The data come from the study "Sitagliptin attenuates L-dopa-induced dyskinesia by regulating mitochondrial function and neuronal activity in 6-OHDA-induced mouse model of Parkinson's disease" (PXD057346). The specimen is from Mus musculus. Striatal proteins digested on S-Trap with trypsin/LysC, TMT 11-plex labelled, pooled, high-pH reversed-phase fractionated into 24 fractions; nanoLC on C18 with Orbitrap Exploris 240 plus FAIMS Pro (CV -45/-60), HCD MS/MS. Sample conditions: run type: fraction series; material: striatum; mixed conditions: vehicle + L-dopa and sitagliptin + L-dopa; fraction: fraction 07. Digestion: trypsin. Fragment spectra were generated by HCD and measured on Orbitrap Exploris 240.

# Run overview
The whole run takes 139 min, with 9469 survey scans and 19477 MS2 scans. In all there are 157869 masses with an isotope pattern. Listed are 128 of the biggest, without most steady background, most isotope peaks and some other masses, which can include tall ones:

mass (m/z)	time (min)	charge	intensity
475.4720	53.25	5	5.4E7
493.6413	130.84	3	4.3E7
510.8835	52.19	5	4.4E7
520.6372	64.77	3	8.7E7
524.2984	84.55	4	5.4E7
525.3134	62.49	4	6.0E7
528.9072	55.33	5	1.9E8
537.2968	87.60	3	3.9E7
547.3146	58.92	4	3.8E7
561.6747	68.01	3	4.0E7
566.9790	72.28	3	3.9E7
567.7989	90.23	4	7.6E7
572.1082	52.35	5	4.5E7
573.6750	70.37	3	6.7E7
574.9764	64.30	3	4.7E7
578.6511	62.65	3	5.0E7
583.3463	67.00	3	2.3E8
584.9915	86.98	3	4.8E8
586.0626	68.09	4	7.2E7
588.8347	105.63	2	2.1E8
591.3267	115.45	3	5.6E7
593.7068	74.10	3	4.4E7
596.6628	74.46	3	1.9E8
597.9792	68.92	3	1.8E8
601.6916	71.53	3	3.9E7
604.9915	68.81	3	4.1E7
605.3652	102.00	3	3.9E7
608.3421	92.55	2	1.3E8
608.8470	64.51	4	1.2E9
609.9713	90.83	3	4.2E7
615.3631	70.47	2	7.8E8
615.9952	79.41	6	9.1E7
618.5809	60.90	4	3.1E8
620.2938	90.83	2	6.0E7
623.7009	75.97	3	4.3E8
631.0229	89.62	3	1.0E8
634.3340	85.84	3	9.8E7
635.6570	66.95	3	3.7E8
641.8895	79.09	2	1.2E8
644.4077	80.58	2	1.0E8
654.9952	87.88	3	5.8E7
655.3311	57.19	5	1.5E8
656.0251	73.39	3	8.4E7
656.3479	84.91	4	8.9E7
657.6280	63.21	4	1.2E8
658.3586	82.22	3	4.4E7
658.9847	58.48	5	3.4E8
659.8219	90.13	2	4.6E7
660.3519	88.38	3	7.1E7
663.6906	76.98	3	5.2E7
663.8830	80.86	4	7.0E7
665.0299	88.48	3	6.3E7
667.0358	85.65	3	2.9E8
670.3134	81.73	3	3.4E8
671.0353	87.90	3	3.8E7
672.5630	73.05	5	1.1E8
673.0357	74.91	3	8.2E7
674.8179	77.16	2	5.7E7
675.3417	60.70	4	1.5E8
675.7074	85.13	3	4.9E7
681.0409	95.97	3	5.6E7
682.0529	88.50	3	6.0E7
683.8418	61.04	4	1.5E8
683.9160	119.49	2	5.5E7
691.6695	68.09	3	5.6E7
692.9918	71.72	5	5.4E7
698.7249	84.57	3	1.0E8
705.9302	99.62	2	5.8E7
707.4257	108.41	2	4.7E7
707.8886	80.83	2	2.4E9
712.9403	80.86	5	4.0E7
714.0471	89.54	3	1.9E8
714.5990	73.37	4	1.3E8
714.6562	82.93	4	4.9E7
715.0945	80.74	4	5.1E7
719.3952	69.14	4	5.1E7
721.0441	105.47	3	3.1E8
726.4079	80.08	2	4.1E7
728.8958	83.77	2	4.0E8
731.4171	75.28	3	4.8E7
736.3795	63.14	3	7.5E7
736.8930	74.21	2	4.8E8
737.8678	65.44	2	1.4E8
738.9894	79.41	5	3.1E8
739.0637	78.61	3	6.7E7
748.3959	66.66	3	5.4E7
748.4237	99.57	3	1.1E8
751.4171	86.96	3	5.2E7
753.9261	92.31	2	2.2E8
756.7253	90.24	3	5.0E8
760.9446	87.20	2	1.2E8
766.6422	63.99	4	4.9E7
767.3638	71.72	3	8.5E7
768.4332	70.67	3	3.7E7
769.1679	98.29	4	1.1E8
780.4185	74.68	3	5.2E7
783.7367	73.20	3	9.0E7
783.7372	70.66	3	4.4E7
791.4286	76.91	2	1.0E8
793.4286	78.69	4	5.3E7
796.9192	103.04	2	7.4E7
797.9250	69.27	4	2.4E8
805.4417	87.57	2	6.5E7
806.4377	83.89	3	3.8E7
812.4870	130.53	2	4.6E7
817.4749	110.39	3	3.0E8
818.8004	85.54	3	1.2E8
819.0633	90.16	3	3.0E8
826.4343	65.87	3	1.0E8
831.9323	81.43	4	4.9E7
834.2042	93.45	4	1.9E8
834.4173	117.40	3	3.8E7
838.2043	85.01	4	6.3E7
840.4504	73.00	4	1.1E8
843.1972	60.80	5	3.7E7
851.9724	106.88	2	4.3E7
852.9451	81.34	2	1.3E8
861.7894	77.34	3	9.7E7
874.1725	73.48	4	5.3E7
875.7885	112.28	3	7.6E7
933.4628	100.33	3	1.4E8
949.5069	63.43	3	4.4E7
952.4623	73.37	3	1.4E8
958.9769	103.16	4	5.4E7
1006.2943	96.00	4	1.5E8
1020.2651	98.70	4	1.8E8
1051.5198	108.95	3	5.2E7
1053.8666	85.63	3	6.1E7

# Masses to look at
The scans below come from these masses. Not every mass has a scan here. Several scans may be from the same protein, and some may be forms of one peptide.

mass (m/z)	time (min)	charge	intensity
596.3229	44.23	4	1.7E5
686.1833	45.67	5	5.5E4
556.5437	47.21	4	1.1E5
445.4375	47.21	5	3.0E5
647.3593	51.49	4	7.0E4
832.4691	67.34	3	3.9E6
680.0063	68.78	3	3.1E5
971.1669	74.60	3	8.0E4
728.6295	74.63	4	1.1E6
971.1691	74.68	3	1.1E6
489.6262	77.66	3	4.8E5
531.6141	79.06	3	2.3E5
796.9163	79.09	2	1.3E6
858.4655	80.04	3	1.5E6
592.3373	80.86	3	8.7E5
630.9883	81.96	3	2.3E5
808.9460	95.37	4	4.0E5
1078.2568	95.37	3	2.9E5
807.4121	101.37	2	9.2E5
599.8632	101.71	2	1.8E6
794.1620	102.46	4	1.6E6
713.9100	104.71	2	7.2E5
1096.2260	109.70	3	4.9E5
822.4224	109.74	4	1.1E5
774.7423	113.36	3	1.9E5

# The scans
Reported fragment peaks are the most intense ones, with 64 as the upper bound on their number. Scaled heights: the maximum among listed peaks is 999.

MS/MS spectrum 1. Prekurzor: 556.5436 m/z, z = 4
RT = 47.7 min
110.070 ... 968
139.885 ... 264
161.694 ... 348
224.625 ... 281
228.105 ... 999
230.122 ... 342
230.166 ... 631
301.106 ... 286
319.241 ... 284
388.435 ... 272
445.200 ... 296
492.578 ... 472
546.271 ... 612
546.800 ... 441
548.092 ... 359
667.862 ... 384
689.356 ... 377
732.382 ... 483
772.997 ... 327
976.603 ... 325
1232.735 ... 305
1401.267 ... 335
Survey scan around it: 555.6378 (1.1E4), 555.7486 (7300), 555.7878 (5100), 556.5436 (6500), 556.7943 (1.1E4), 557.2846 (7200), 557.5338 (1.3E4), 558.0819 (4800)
Assigned peaks:
* 230.122 = y(3)^2+
* 546.271 = y(4)
* 546.800 = b(7)^2+
* 667.862 = b(9)^2+
* 732.382 = b(10)^2+
* 110.070 = immonium H
* 230.166 = whole tag
Assignment: (tmt)-LAEQHRQIEETLSHFR
Certainty: 0.90
Protein: Hexokinase-1 (Hk1, P17710)

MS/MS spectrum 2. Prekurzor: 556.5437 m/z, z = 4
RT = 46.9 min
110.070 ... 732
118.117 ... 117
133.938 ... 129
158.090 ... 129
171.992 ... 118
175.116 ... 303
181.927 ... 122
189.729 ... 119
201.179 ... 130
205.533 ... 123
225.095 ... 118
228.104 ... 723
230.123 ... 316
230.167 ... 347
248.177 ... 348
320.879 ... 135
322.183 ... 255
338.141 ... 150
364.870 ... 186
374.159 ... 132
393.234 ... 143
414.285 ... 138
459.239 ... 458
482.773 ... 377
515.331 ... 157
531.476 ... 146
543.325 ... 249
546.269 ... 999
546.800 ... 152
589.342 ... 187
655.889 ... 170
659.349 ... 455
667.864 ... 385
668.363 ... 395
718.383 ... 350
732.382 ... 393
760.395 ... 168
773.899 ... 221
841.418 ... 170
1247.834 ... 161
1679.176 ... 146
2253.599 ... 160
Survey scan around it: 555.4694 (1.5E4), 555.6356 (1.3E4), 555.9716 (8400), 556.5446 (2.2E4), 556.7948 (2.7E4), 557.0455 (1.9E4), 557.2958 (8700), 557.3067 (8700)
Same precursor as scan 1. Shared peaks include that scan's b(7)^2+, b(9)^2+, b(10)^2+, y(3)^2+ and y(4).
Assigned peaks:
* 175.116 = y(1)
* 322.183 = y(2)
* 459.239 = y(3)
* 230.123 = y(3)^2+
* 546.269 = y(4)
* 659.349 = y(5)
* 760.395 = y(6)
* 414.285 = b(2)
* 543.325 = b(3)
* 482.773 = b(6)^2+
* 546.800 = b(7)^2+
* 364.870 = b(7)^3+
* 667.864 = b(9)^2+
* 732.382 = b(10)^2+
* 158.090 = y(1)-17
* 773.899 = b(11)-18^2+
* 515.331 = a(3)
* 225.095 = int SH
* 110.070 = immonium H
* 230.167 = whole tag
* 668.363 = b(9)^2+ isotope
Assignment: (tmt)-LAEQHRQIEETLSHFR
Certainty: 0.99
Protein: Hexokinase-1 (Hk1, P17710)

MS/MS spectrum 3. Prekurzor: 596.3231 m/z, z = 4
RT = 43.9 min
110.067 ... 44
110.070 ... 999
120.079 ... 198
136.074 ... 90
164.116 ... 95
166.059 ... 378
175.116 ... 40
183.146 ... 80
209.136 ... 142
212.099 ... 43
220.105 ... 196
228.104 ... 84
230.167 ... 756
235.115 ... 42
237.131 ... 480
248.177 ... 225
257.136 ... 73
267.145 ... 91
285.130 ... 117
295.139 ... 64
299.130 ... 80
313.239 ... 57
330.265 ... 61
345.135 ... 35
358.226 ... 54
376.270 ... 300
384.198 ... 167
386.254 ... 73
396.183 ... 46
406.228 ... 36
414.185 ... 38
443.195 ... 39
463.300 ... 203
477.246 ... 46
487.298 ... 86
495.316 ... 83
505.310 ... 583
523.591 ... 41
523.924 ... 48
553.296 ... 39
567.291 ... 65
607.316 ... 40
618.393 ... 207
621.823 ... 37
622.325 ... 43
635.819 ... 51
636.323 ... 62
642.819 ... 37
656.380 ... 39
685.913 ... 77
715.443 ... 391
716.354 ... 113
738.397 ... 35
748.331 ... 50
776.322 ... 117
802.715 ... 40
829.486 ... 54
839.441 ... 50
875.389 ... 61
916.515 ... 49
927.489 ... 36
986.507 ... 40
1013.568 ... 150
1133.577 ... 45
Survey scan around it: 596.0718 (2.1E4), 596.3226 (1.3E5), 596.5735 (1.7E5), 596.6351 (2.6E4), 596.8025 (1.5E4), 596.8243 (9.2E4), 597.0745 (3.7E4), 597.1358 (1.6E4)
Assigned peaks:
* 376.270 = y(1)
* 505.310 = y(2)
* 618.393 = y(3)
* 715.443 = y(4)
* 358.226 = y(4)^2+
* 829.486 = y(5)
* 916.515 = y(6)
* 1013.568 = y(7)
* 685.913 = y(8)^2+
* 237.131 = b(2)
* 384.198 = b(3)
* 875.389 = b(7)
* 487.298 = y(2)-18
* 1133.577 = y(15)-17^2+
* 209.136 = a(2)
* 212.099 = int NP
* 257.136 = int HF-28
* 267.145 = int FF-28
* 285.130 = int HF
* 295.139 = int FF
* 299.130 = int PSN
* 345.135 = int TQD
* 396.183 = int FFT
* 495.316 = int HK(tmt)
* 656.380 = int K(tmt)PSN
* 738.397 = int QDHK(tmt)
* 110.070 = immonium H
* 120.079 = immonium F
* 230.167 = whole tag
Assignment: VHFFTQDHK(tmt)PSNPLEK(tmt)
Certainty: 0.99
Protein: Protein phosphatase 1A (Ppm1a, P49443)

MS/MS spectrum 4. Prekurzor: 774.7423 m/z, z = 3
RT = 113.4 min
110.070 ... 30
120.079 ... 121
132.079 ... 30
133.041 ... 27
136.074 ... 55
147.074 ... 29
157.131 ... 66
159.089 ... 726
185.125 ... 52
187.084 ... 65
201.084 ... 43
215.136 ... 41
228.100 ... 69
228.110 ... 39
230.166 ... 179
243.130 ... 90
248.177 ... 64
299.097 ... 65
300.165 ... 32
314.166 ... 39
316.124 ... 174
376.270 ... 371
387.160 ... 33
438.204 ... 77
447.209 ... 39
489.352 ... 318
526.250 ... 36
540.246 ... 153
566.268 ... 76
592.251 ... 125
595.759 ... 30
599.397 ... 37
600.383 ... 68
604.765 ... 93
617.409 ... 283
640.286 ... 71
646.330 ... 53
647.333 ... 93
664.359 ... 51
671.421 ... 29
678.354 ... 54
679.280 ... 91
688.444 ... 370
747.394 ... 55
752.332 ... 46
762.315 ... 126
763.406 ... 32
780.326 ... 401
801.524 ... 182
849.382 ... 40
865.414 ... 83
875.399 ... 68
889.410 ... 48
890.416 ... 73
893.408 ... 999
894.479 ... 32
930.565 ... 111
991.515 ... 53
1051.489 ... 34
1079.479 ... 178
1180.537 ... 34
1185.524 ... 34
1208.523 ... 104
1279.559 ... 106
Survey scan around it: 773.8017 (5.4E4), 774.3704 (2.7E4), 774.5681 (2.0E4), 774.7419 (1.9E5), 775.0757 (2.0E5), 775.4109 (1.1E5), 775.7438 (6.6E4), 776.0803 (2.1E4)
Assigned peaks:
* 376.270 = y(1)
* 489.352 = y(2)
* 617.409 = y(3)
* 688.444 = y(4)
* 801.524 = y(5)
* 930.565 = y(6)
* 592.251 = b(3)
* 679.280 = b(4)
* 780.326 = b(5)
* 893.408 = b(6)
* 1079.479 = b(7)
* 1208.523 = b(8)
* 1279.559 = b(9)
* 599.397 = y(3)-18
* 600.383 = y(3)-17
* 671.421 = y(4)-17
* 762.315 = b(5)-18
* 875.399 = b(6)-18
* 752.332 = a(5)
* 865.414 = a(6)
* 1051.489 = a(7)
* 1180.537 = a(8)
* 157.131 = int AL-28
* 185.125 = int AL
* 201.084 = int EA
* 215.136 = int TL
* 243.130 = int LE
* 300.165 = int LW
* 314.166 = int EAL
* 316.124 = int WE
* 387.160 = int WEA
* 133.041 = immonium C(cam)
* 159.089 = immonium W
* 230.166 = whole tag
Assignment: (tmt)-C(cam)SDSTLWEALEIAQLK(tmt)
Certainty: 0.99
Protein: ATP-binding cassette sub-family C member 8 (Abcc8, B2RUS7)

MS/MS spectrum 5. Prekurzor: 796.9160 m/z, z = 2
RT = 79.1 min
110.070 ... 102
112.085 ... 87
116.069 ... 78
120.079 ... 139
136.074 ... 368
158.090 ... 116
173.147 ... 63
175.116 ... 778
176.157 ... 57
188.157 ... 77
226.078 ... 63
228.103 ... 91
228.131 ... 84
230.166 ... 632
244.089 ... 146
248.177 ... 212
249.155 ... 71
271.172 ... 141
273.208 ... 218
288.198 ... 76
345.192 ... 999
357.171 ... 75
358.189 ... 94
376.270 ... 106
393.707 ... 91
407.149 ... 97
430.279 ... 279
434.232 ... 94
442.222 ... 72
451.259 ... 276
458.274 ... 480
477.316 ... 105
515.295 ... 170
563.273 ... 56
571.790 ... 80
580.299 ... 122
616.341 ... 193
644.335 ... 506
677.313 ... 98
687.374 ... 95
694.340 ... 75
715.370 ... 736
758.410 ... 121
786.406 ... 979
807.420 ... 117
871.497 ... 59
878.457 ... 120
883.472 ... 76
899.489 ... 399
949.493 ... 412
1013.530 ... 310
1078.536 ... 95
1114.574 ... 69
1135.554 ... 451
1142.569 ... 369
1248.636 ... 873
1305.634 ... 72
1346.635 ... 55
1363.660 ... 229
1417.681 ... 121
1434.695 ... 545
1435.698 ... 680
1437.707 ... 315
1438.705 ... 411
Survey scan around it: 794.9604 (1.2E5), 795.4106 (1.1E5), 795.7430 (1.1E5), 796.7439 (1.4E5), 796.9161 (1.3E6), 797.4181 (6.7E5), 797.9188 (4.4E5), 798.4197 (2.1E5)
Assigned peaks:
* 175.116 = y(1)
* 288.198 = y(2)
* 451.259 = y(3)
* 580.299 = y(4)
* 694.340 = y(5)
* 807.420 = y(6)
* 878.457 = y(7)
* 949.493 = y(8)
* 1078.536 = y(9)
* 1135.554 = y(10)
* 1248.636 = y(11)
* 345.192 = b(1)
* 458.274 = b(2)
* 515.295 = b(3)
* 644.335 = b(4)
* 715.370 = b(5)
* 786.406 = b(6)
* 899.489 = b(7)
* 1013.530 = b(8)
* 1142.569 = b(9)
* 1305.634 = b(10)
* 158.090 = y(1)-17
* 271.172 = y(2)-17
* 434.232 = y(3)-17
* 563.273 = y(4)-17
* 677.313 = y(5)-17
* 430.279 = a(2)
* 616.341 = a(4)
* 687.374 = a(5)
* 758.410 = a(6)
* 871.497 = a(7)
* 1114.574 = a(9)
* 226.078 = int NE-18
* 228.131 = int LN
* 244.089 = int NE
* 357.171 = int LNE
* 407.149 = int NEY
* 112.085 = immonium R-17
* 136.074 = immonium Y
* 230.166 = whole tag
Assignment: (tmt)-DLGEAALNEYLR
Certainty: 0.99
Protein: Cytosolic 10-formyltetrahydrofolate dehydrogenase (Aldh1l1, Q8R0Y6)

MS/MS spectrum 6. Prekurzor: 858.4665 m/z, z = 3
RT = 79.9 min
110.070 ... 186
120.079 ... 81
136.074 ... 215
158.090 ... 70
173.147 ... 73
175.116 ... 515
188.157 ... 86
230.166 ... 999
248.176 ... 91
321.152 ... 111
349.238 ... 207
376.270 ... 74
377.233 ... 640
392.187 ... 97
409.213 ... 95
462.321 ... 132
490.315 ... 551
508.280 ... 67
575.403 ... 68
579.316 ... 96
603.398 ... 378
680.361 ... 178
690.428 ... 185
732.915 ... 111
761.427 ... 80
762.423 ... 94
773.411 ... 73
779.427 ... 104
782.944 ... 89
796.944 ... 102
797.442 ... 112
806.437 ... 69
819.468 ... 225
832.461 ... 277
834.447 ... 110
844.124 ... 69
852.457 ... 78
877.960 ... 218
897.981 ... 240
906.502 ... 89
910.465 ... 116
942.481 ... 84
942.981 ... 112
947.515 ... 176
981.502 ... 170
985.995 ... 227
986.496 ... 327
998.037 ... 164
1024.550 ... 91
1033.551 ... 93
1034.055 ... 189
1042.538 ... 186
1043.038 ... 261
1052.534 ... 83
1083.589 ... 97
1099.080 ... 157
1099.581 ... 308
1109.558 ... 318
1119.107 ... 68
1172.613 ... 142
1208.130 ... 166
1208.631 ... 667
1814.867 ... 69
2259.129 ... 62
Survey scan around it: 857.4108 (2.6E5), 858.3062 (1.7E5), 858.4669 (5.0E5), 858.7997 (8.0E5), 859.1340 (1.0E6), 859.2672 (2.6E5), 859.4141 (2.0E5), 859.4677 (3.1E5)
Assigned peaks:
* 175.116 = y(1)
* 409.213 = y(3)
* 508.280 = y(4)
* 579.316 = y(5)
* 680.361 = y(6)
* 779.427 = y(7)
* 910.465 = y(8)
* 981.502 = y(9)
* 1052.534 = y(10)
* 1109.558 = y(11)
* 762.423 = y(13)^2+
* 834.447 = y(15)^2+
* 877.960 = y(16)^2+
* 942.481 = y(17)^2+
* 985.995 = y(18)^2+
* 1042.538 = y(19)^2+
* 1099.080 = y(20)^2+
* 377.233 = b(1)
* 490.315 = b(2)
* 603.398 = b(3)
* 690.428 = b(4)
* 819.468 = b(5)
* 906.502 = b(6)
* 732.915 = b(10)^2+
* 761.427 = b(11)^2+
* 796.944 = b(12)^2+
* 832.461 = b(13)^2+
* 897.981 = b(14)^2+
* 947.515 = b(15)^2+
* 998.037 = b(16)^2+
* 1033.551 = b(17)^2+
* 158.090 = y(1)-17
* 321.152 = y(2)-17
* 392.187 = y(3)-17
* 1024.550 = b(17)-18^2+
* 349.238 = a(1)
* 462.321 = a(2)
* 575.403 = a(3)
* 852.457 = parent-18^3+
* 120.079 = immonium F
* 136.074 = immonium Y
* 230.166 = whole tag
* 797.442 = b(12)^2+ isotope
* 942.981 = y(17)^2+ isotope
* 986.496 = y(18)^2+ isotope
* 1034.055 = b(17)^2+ isotope
* 1043.038 = y(19)^2+ isotope
* 1099.581 = y(20)^2+ isotope
Assignment: (tmt)-FLLSESGSGK(tmt)GAAMVTAVAYR
Certainty: 0.99
Protein: Hexokinase-1 (Hk1, P17710)

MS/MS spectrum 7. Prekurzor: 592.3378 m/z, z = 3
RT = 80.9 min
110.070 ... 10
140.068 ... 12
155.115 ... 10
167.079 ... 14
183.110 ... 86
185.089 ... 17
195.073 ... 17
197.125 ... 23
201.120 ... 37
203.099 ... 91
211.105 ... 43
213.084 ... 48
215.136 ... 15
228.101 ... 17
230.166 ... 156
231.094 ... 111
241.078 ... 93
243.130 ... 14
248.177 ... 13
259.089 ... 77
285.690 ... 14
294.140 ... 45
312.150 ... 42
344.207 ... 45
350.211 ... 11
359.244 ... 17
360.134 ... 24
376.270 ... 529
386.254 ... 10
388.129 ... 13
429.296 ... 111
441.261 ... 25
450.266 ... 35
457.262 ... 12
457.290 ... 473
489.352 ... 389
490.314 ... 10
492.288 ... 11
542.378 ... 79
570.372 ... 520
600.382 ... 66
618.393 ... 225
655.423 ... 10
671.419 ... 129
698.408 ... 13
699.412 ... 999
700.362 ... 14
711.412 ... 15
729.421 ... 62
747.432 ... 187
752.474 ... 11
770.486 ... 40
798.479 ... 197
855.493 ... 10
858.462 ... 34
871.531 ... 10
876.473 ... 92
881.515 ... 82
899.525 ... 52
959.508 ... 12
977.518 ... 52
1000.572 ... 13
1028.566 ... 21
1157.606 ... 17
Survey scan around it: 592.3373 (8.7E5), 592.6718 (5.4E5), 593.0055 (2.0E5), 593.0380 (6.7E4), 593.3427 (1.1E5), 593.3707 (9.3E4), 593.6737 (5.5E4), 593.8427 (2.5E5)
Assigned peaks:
* 376.270 = y(1)
* 489.352 = y(2)
* 618.393 = y(3)
* 747.432 = y(4)
* 876.473 = y(5)
* 977.518 = y(6)
* 344.207 = b(2)
* 457.290 = b(3)
* 570.372 = b(4)
* 699.412 = b(5)
* 798.479 = b(6)
* 899.525 = b(7)
* 1028.566 = b(8)
* 1157.606 = b(9)
* 359.244 = y(1)-17
* 600.382 = y(3)-18
* 729.421 = y(4)-18
* 858.462 = y(5)-18
* 959.508 = y(6)-18
* 881.515 = b(7)-18
* 429.296 = a(3)
* 542.378 = a(4)
* 671.419 = a(5)
* 770.486 = a(6)
* 871.531 = a(7)
* 1000.572 = a(8)
* 183.110 = int VT-18
* 201.120 = int VT
* 203.099 = int TE-28
* 213.084 = int TE-18
* 215.136 = int IE-28
* 231.094 = int TE
* 241.078 = int EE-18
* 243.130 = int IE
* 259.089 = int EE
* 360.134 = int TEE
* 388.129 = int EEE
* 230.166 = whole tag
Assignment: (tmt)-GGLIEVTEEELK(tmt)
Certainty: 0.99
Protein: Cytochrome b5 reductase 4 (Cyb5r4, Q3TDX8)

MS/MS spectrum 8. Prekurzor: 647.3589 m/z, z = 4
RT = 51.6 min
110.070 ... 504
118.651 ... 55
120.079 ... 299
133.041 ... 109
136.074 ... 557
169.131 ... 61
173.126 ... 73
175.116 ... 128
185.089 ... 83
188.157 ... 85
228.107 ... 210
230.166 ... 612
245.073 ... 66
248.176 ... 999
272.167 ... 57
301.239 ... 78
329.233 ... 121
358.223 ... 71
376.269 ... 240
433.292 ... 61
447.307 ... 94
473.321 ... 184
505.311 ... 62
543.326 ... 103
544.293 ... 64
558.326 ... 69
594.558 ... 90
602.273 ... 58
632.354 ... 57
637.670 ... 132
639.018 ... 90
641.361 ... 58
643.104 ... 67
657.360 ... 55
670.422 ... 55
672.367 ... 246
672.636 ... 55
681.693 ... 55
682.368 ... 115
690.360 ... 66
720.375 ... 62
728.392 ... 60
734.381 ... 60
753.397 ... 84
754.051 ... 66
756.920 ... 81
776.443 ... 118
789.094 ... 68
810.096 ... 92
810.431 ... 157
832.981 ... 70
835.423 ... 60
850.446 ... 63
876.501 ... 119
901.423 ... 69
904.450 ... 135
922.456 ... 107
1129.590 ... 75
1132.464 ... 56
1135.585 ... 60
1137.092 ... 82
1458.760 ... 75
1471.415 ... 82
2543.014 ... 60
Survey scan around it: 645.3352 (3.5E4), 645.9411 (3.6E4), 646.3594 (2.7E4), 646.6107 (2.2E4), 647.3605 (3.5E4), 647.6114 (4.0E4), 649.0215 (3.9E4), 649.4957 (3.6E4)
Assigned peaks:
* 376.269 = y(1)
* 505.311 = y(2)
* 776.443 = y(9)^2+
* 832.981 = y(10)^2+
* 876.501 = y(11)^2+
* 639.018 = y(12)^3+
* 720.375 = y(14)^3+
* 1129.590 = y(15)^2+
* 753.397 = y(15)^3+
* 329.233 = b(1)
* 543.326 = b(3)
* 672.367 = b(4)
* 835.423 = b(5)
* 922.456 = b(6)
* 904.450 = b(6)-18
* 301.239 = a(1)
* 643.104 = parent-17^4+
* 120.079 = immonium F
* 136.074 = immonium Y
* 230.166 = whole tag
Assignment: (tmt)-VVDEYSLNSGK(tmt)QRFEK(tmt)
Certainty: 0.99
Protein: Hexokinase-1 (Hk1, P17710)

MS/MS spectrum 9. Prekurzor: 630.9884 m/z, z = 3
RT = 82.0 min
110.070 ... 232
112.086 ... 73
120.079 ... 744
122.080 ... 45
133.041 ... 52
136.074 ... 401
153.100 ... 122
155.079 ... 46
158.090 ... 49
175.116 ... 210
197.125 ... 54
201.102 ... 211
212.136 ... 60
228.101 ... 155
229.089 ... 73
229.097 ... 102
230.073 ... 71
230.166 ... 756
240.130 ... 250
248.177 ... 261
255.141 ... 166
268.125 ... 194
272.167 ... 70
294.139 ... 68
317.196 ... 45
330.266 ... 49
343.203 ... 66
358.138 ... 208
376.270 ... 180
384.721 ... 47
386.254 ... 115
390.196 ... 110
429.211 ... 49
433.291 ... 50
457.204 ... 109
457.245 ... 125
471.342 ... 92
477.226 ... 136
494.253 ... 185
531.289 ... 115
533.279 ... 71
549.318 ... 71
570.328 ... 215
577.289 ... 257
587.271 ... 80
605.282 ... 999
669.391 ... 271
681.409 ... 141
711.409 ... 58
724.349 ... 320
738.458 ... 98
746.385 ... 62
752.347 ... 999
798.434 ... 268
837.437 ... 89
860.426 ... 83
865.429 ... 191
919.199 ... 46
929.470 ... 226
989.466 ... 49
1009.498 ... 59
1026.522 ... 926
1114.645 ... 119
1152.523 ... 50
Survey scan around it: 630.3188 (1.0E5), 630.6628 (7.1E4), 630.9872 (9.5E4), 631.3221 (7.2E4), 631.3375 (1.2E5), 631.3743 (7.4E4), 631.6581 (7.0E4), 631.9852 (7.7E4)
Assigned peaks:
* 175.116 = y(1)
* 272.167 = y(2)
* 343.203 = y(3)
* 457.245 = y(4)
* 570.328 = y(5)
* 669.391 = y(6)
* 798.434 = y(7)
* 929.470 = y(8)
* 1026.522 = y(9)
* 390.196 = b(1)
* 477.226 = b(2)
* 605.282 = b(3)
* 752.347 = b(4)
* 865.429 = b(5)
* 158.090 = y(1)-17
* 255.141 = y(2)-17
* 1009.498 = y(9)-17
* 587.271 = b(3)-18
* 577.289 = a(3)
* 724.349 = a(4)
* 837.437 = a(5)
* 201.102 = int PM-28
* 229.097 = int PM
* 358.138 = int PME
* 457.204 = int PMEV
* 112.086 = immonium R-17
* 120.079 = immonium F
* 133.041 = immonium C(cam)
* 230.166 = whole tag
Assignment: (tmt)-C(cam)SQFIPMEVINAPR
Certainty: 0.99
Protein: Cytosolic 10-formyltetrahydrofolate dehydrogenase (Aldh1l1, Q8R0Y6)

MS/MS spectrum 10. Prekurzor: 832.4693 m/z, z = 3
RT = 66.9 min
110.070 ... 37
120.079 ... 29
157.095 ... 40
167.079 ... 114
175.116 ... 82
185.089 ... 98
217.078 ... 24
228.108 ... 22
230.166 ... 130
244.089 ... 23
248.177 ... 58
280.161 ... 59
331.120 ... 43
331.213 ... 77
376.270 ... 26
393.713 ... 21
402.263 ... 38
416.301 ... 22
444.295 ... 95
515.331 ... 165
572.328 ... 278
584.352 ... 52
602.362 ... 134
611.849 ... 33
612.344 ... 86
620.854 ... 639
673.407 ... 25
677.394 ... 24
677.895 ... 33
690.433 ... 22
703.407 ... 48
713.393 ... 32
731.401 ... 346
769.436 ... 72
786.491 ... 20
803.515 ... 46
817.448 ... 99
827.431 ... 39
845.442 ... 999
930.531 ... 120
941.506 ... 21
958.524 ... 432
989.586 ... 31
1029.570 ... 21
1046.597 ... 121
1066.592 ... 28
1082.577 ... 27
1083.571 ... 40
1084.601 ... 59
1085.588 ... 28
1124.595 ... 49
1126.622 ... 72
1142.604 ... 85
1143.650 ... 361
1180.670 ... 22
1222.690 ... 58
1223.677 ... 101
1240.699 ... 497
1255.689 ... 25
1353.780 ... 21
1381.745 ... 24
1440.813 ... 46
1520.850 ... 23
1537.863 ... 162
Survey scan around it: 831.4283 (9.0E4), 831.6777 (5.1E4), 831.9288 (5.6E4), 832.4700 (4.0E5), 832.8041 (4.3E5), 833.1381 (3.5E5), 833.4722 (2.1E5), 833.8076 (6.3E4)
Assigned peaks:
* 175.116 = y(1)
* 690.433 = y(4)
* 803.515 = y(5)
* 402.263 = y(5)^2+
* 989.586 = y(7)
* 1046.597 = y(8)
* 1143.650 = y(9)
* 572.328 = y(9)^2+
* 1240.699 = y(10)
* 620.854 = y(10)^2+
* 1353.780 = y(11)
* 677.394 = y(11)^2+
* 1440.813 = y(12)
* 1537.863 = y(13)
* 769.436 = y(13)^2+
* 331.213 = b(1)
* 444.295 = b(2)
* 515.331 = b(3)
* 602.362 = b(4)
* 731.401 = b(5)
* 845.442 = b(6)
* 958.524 = b(7)
* 1142.604 = b(9)
* 1255.689 = b(10)
* 673.407 = y(4)-17
* 786.491 = y(5)-17
* 1029.570 = y(8)-17
* 1126.622 = y(9)-17
* 1222.690 = y(10)-18
* 1223.677 = y(10)-17
* 611.849 = y(10)-18^2+
* 612.344 = y(10)-17^2+
* 1520.850 = y(13)-17
* 584.352 = b(4)-18
* 713.393 = b(5)-18
* 827.431 = b(6)-18
* 941.506 = b(7)-17
* 1124.595 = b(9)-18
* 416.301 = a(2)
* 703.407 = a(5)
* 817.448 = a(6)
* 930.531 = a(7)
* 157.095 = int PS-28
* 167.079 = int PS-18
* 185.089 = int PS
* 217.078 = int SE
* 244.089 = int EN
* 331.120 = int SEN
* 230.166 = whole tag
* 677.895 = y(11)^2+ isotope
Assignment: (tmt)-TLASENIPSLPPGGELASK(tmt)R
Certainty: 0.99
Protein: Protein phosphatase 1A (Ppm1a, P49443)

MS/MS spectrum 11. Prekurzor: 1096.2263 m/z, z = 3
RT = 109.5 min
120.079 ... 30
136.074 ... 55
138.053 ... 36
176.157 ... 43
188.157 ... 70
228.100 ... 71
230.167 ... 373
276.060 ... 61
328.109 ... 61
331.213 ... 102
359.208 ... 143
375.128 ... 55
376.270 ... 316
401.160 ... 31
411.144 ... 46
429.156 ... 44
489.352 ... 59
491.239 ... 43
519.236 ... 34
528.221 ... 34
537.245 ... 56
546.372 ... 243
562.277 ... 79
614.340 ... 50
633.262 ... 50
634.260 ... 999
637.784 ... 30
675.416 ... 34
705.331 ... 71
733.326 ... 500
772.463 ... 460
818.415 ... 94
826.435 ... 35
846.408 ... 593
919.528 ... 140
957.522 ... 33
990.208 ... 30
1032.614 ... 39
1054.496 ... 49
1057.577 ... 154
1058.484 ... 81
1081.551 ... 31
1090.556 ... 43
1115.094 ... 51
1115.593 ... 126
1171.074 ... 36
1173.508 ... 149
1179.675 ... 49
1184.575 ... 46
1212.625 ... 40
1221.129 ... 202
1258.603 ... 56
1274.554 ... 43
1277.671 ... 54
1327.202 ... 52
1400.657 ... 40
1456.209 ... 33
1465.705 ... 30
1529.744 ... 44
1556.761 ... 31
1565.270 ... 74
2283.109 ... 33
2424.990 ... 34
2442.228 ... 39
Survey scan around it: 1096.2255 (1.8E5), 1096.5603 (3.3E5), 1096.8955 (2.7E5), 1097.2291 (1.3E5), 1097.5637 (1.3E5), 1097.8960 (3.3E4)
Assigned peaks:
* 376.270 = y(1)
* 489.352 = y(2)
* 546.372 = y(3)
* 675.416 = y(4)
* 772.463 = y(5)
* 919.528 = y(6)
* 1032.614 = y(7)
* 1179.675 = y(8)
* 957.522 = y(14)^2+
* 1057.577 = y(16)^2+
* 1115.094 = y(17)^2+
* 1221.129 = y(19)^2+
* 1277.671 = y(20)^2+
* 1327.202 = y(21)^2+
* 359.208 = b(1)
* 519.236 = b(2)
* 634.260 = b(3)
* 733.326 = b(4)
* 846.408 = b(5)
* 1058.484 = b(7)
* 1173.508 = b(8)
* 1274.554 = b(9)
* 1054.496 = b(16)^2+
* 1184.575 = b(18)^2+
* 1456.209 = b(23)^2+
* 1212.625 = y(19)-17^2+
* 331.213 = a(1)
* 491.239 = a(2)
* 705.331 = a(4)
* 818.415 = a(5)
* 1090.556 = parent-17^3+
* 276.060 = int C(cam)D
* 328.109 = int PDD
* 375.128 = int C(cam)DV
* 429.156 = int PDDT
* 528.221 = int PDDTV
* 120.079 = immonium F
* 136.074 = immonium Y
* 230.167 = whole tag
* 1115.593 = y(17)^2+ isotope
Assignment: (tmt)-EC(cam)DVLPDDTVSTLYNRFLFPEGIK(tmt)
Certainty: 0.99
Protein: Cytosolic 10-formyltetrahydrofolate dehydrogenase (Aldh1l1, Q8R0Y6)

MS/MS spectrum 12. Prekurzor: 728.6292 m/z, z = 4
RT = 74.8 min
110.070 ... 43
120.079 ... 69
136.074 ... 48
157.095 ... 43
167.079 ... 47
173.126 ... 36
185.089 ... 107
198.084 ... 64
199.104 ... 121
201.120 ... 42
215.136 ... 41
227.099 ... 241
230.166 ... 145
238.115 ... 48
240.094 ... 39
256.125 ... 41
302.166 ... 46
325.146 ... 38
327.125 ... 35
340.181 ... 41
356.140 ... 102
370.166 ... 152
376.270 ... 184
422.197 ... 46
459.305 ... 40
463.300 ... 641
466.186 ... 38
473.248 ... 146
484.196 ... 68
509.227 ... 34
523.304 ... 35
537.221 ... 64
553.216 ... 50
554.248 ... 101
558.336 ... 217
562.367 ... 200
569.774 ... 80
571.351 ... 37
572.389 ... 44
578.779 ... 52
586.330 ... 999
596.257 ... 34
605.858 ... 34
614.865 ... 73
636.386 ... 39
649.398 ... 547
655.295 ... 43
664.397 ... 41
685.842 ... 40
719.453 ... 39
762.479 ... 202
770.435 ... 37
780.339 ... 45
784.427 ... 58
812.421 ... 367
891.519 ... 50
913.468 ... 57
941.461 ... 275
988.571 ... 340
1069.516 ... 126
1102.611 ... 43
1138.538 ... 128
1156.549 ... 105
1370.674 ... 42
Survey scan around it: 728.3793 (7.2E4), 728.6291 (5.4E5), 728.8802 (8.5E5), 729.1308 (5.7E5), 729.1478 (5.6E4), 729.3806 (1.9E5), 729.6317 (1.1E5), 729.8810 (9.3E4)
Assigned peaks:
* 376.270 = y(1)
* 463.300 = y(2)
* 562.367 = y(3)
* 649.398 = y(4)
* 762.479 = y(5)
* 891.519 = y(6)
* 988.571 = y(7)
* 1102.611 = y(8)
* 473.248 = b(3)
* 586.330 = b(4)
* 812.421 = b(6)
* 941.461 = b(7)
* 1069.516 = b(8)
* 1156.549 = b(9)
* 1370.674 = b(11)
* 913.468 = y(16)-17^2+
* 1138.538 = b(9)-18
* 558.336 = a(4)
* 784.427 = a(6)
* 157.095 = int PS-28
* 167.079 = int PS-18
* 173.126 = int SL-28
* 185.089 = int PS
* 199.104 = int TP
* 201.120 = int SL
* 215.136 = int LT
* 227.099 = int PE
* 238.115 = int PSA-18
* 256.125 = int PSA
* 302.166 = int SLT
* 340.181 = int LPE
* 356.140 = int PEE
* 370.166 = int PSAN
* 484.196 = int PEEQ
* 554.248 = int PSPSAN
* 596.257 = int PSANPE
* 230.166 = whole tag
Assignment: (tmt)-EGGLPEEQSLTPSPSANPEISVSK(tmt)
Certainty: 0.99
Protein: LIM and calponin homology domains-containing protein 1 (Limch1, Q3UH68)

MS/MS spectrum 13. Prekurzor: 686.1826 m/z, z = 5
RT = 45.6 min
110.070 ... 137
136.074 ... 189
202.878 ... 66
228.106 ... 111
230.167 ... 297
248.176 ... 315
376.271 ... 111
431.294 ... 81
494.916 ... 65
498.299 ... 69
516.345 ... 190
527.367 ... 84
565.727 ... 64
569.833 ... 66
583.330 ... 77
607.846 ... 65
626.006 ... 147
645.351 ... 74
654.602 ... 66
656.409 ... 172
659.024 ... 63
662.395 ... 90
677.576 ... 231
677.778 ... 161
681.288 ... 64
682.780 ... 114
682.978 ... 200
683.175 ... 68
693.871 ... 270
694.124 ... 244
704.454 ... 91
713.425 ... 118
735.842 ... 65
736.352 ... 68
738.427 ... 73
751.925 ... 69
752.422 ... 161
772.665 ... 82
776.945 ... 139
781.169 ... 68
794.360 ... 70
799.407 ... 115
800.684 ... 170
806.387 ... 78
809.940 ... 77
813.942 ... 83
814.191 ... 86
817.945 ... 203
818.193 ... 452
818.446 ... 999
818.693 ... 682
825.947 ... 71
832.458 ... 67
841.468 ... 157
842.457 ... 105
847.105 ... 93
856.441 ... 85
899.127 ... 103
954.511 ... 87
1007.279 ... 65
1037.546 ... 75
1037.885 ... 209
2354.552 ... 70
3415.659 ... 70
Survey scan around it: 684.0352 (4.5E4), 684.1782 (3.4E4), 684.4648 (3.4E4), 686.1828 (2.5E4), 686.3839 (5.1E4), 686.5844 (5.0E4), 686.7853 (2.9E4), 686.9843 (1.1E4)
Assigned peaks:
* 376.271 = y(1)
* 431.294 = y(3)^2+
* 516.345 = y(5)^2+
* 662.395 = y(7)^2+
* 776.945 = y(10)^2+
* 841.468 = y(11)^2+
* 954.511 = y(13)^2+
* 527.367 = b(3)
* 656.409 = b(4)
* 713.425 = b(5)
* 569.833 = b(9)^2+
* 799.407 = b(20)^3+
* 832.458 = y(11)-18^2+
* 751.925 = b(12)-17^2+
* 682.780 = parent-17^5+
* 136.074 = immonium Y
* 230.167 = whole tag
* 682.978 = parent-17^5+ isotope
* 683.175 = parent-17^5+ 2nd isotope
Assignment: (tmt)-LIAEGTAPRRPQPEEGATYEGIQK(tmt)K(tmt)
Certainty: 0.90
Protein: Cytosolic 10-formyltetrahydrofolate dehydrogenase (Aldh1l1, Q8R0Y6)

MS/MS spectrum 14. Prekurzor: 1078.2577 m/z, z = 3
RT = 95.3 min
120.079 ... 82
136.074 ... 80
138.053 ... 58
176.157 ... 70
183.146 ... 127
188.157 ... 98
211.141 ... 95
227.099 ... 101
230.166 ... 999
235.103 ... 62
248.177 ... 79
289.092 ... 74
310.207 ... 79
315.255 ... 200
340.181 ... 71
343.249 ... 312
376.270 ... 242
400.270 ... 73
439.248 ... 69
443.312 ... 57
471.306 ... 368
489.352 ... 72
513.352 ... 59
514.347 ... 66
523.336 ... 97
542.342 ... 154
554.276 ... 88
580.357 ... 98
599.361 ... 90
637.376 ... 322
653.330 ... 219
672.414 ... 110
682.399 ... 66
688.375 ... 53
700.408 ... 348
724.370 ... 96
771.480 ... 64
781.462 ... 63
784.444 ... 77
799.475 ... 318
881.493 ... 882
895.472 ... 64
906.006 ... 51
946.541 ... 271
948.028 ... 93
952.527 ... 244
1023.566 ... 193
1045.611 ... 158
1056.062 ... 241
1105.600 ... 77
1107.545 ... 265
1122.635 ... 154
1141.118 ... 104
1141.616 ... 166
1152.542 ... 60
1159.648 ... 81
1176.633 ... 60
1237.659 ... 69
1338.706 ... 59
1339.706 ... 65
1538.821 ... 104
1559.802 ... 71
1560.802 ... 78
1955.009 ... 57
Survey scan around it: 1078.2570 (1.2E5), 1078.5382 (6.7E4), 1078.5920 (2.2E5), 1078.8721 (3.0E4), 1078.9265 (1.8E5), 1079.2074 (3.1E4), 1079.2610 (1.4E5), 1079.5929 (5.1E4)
Assigned peaks:
* 376.270 = y(1)
* 523.336 = y(2)
* 580.357 = y(3)
* 637.376 = y(4)
* 784.444 = y(5)
* 881.493 = y(6)
* 952.527 = y(7)
* 1023.566 = y(8)
* 1122.635 = y(9)
* 1237.659 = y(10)
* 1338.706 = y(11)
* 343.249 = b(1)
* 471.306 = b(2)
* 542.342 = b(3)
* 599.361 = b(4)
* 700.408 = b(5)
* 799.475 = b(6)
* 946.541 = b(7)
* 1045.611 = b(8)
* 1159.648 = b(9)
* 948.028 = b(13)^2+
* 1056.062 = b(15)^2+
* 1105.600 = b(16)^2+
* 1141.118 = b(17)^2+
* 1176.633 = b(18)^2+
* 682.399 = b(5)-18
* 781.462 = b(6)-18
* 315.255 = a(1)
* 443.312 = a(2)
* 514.347 = a(3)
* 672.414 = a(5)
* 771.480 = a(6)
* 688.375 = int NK(tmt)TD
* 120.079 = immonium F
* 136.074 = immonium Y
* 230.166 = whole tag
* 1141.616 = b(17)^2+ isotope
* 1339.706 = y(11) isotope
Assignment: (tmt)-LQAGTVFVNTYNK(tmt)TDVAAPFGGFK(tmt)
Certainty: 0.99
Protein: Cytosolic 10-formyltetrahydrofolate dehydrogenase (Aldh1l1, Q8R0Y6)

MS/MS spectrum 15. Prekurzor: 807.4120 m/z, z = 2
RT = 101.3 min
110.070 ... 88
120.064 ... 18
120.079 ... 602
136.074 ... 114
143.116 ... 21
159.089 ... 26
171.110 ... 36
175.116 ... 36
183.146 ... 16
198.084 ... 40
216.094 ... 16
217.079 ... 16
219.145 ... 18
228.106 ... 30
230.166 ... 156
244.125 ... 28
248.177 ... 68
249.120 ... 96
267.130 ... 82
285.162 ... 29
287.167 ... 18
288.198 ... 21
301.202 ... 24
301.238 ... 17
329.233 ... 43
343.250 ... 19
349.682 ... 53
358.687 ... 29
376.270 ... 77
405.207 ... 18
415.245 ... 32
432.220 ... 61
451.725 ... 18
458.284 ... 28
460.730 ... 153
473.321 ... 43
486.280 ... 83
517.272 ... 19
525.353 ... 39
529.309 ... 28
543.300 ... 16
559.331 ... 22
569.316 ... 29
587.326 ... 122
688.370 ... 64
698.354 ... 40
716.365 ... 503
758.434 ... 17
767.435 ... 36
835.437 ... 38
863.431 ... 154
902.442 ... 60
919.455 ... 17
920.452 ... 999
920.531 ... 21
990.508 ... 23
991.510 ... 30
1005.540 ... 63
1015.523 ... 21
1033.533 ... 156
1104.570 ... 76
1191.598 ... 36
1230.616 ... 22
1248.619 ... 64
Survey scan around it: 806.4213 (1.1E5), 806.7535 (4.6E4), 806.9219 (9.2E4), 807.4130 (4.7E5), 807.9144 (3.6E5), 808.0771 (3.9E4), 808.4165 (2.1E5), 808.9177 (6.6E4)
Assigned peaks:
* 120.064 = y(1)
* 267.130 = y(2)
* 301.202 = b(1)
* 415.245 = b(2)
* 486.280 = b(3)
* 587.326 = b(4)
* 716.365 = b(5)
* 863.431 = b(6)
* 920.452 = b(7)
* 1033.533 = b(8)
* 1104.570 = b(9)
* 1191.598 = b(10)
* 1248.619 = b(11)
* 249.120 = y(2)-18
* 405.207 = y(4)-18
* 569.316 = b(4)-18
* 698.354 = b(5)-18
* 902.442 = b(7)-18
* 1015.523 = b(8)-18
* 1230.616 = b(11)-18
* 458.284 = a(3)
* 559.331 = a(4)
* 688.370 = a(5)
* 835.437 = a(6)
* 1005.540 = a(8)
* 143.116 = int GL-28
* 171.110 = int GL
* 198.084 = int ASG-18
* 216.094 = int ASG
* 244.125 = int SGV
* 120.079 = immonium F
* 230.166 = whole tag
Assignment: (tmt)-ANATEFGLASGVFT
Certainty: 0.99
Protein: Cytosolic 10-formyltetrahydrofolate dehydrogenase (Aldh1l1, Q8R0Y6)

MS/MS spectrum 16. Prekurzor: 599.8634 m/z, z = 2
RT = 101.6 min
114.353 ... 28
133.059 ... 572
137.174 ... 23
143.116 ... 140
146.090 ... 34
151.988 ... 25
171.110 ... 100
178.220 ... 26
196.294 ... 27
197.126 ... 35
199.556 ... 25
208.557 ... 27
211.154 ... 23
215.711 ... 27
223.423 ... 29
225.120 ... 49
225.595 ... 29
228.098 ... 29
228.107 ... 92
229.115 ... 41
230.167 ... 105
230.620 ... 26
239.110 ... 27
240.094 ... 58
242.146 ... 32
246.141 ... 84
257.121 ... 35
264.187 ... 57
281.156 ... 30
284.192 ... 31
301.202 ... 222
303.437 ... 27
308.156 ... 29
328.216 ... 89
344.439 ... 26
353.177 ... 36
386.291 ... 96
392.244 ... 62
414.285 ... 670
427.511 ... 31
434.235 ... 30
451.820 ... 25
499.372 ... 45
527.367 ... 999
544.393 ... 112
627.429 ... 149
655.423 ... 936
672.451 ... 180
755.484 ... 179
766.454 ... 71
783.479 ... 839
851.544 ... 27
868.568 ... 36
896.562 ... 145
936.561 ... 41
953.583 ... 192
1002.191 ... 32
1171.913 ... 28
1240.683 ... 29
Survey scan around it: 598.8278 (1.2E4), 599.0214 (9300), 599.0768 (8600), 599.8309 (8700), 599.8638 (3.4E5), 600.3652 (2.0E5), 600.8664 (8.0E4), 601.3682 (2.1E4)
Assigned peaks:
* 133.059 = y(1)
* 246.141 = y(2)
* 301.202 = b(1)
* 414.285 = b(2)
* 527.367 = b(3)
* 655.423 = b(4)
* 783.479 = b(5)
* 896.562 = b(6)
* 953.583 = b(7)
* 229.115 = y(2)-17
* 766.454 = b(5)-17
* 936.561 = b(7)-17
* 386.291 = a(2)
* 499.372 = a(3)
* 627.429 = a(4)
* 755.484 = a(5)
* 868.568 = a(6)
* 143.116 = int LG-28
* 171.110 = int LG
* 242.146 = int LQ
* 257.121 = int QQ
* 284.192 = int LGL
* 230.167 = whole tag
Assignment: (tmt)-AILQQLGLN
Certainty: 0.99
Protein: Hexokinase-1 (Hk1, P17710)

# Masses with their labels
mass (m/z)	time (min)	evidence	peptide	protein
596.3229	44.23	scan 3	VHFFTQDHK(tmt)PSNPLEK(tmt)	Ppm1a
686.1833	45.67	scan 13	(tmt)-LIAEGTAPRRPQPEEGATYEGIQK(tmt)K(tmt)	Aldh1l1
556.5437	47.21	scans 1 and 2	(tmt)-LAEQHRQIEETLSHFR	Hk1
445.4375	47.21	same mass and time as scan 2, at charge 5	(tmt)-LAEQHRQIEETLSHFR	Hk1
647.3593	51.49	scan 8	(tmt)-VVDEYSLNSGK(tmt)QRFEK(tmt)	Hk1
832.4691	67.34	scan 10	(tmt)-TLASENIPSLPPGGELASK(tmt)R	Ppm1a
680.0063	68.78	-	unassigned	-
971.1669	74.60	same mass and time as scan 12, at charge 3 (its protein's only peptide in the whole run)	(tmt)-EGGLPEEQSLTPSPSANPEISVSK(tmt)	Limch1 (rests on one peptide)
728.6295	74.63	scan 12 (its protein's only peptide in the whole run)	(tmt)-EGGLPEEQSLTPSPSANPEISVSK(tmt)	Limch1 (rests on one peptide)
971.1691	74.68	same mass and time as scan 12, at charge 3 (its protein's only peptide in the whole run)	(tmt)-EGGLPEEQSLTPSPSANPEISVSK(tmt)	Limch1 (rests on one peptide)
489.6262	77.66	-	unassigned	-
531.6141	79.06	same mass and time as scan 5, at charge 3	(tmt)-DLGEAALNEYLR	Aldh1l1
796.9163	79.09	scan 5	(tmt)-DLGEAALNEYLR	Aldh1l1
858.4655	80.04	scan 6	(tmt)-FLLSESGSGK(tmt)GAAMVTAVAYR	Hk1
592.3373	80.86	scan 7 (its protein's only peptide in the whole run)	(tmt)-GGLIEVTEEELK(tmt)	Cyb5r4 (rests on one peptide)
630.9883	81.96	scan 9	(tmt)-C(cam)SQFIPMEVINAPR	Aldh1l1
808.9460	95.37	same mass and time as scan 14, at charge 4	(tmt)-LQAGTVFVNTYNK(tmt)TDVAAPFGGFK(tmt)	Aldh1l1
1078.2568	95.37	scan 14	(tmt)-LQAGTVFVNTYNK(tmt)TDVAAPFGGFK(tmt)	Aldh1l1
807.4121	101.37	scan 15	(tmt)-ANATEFGLASGVFT	Aldh1l1
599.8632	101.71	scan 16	(tmt)-AILQQLGLN	Hk1
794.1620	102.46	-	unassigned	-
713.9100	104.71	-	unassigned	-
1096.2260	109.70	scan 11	(tmt)-EC(cam)DVLPDDTVSTLYNRFLFPEGIK(tmt)	Aldh1l1
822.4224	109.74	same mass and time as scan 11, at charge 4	(tmt)-EC(cam)DVLPDDTVSTLYNRFLFPEGIK(tmt)	Aldh1l1
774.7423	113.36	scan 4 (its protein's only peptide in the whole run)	(tmt)-C(cam)SDSTLWEALEIAQLK(tmt)	Abcc8 (rests on one peptide)

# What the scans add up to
- Scans 1, 2, 6, 8 and 16: 4 peptides of Hexokinase-1 (Hk1, P17710). These scans cover residues 498-534, 784-799 and 858-866 of its 974 residues.
- Scans 3 and 10: 2 peptides of Protein phosphatase 1A (Ppm1a, P49443). These scans cover residues 157-172 and 336-355 of its 382 residues.
- Scans 5, 9, 11, 13, 14 and 15: 6 peptides of Cytosolic 10-formyltetrahydrofolate dehydrogenase (Aldh1l1, Q8R0Y6). These scans cover residues 86-99, 151-174, 182-206, 827-840, 853-876 and 883-894 of its 902 residues.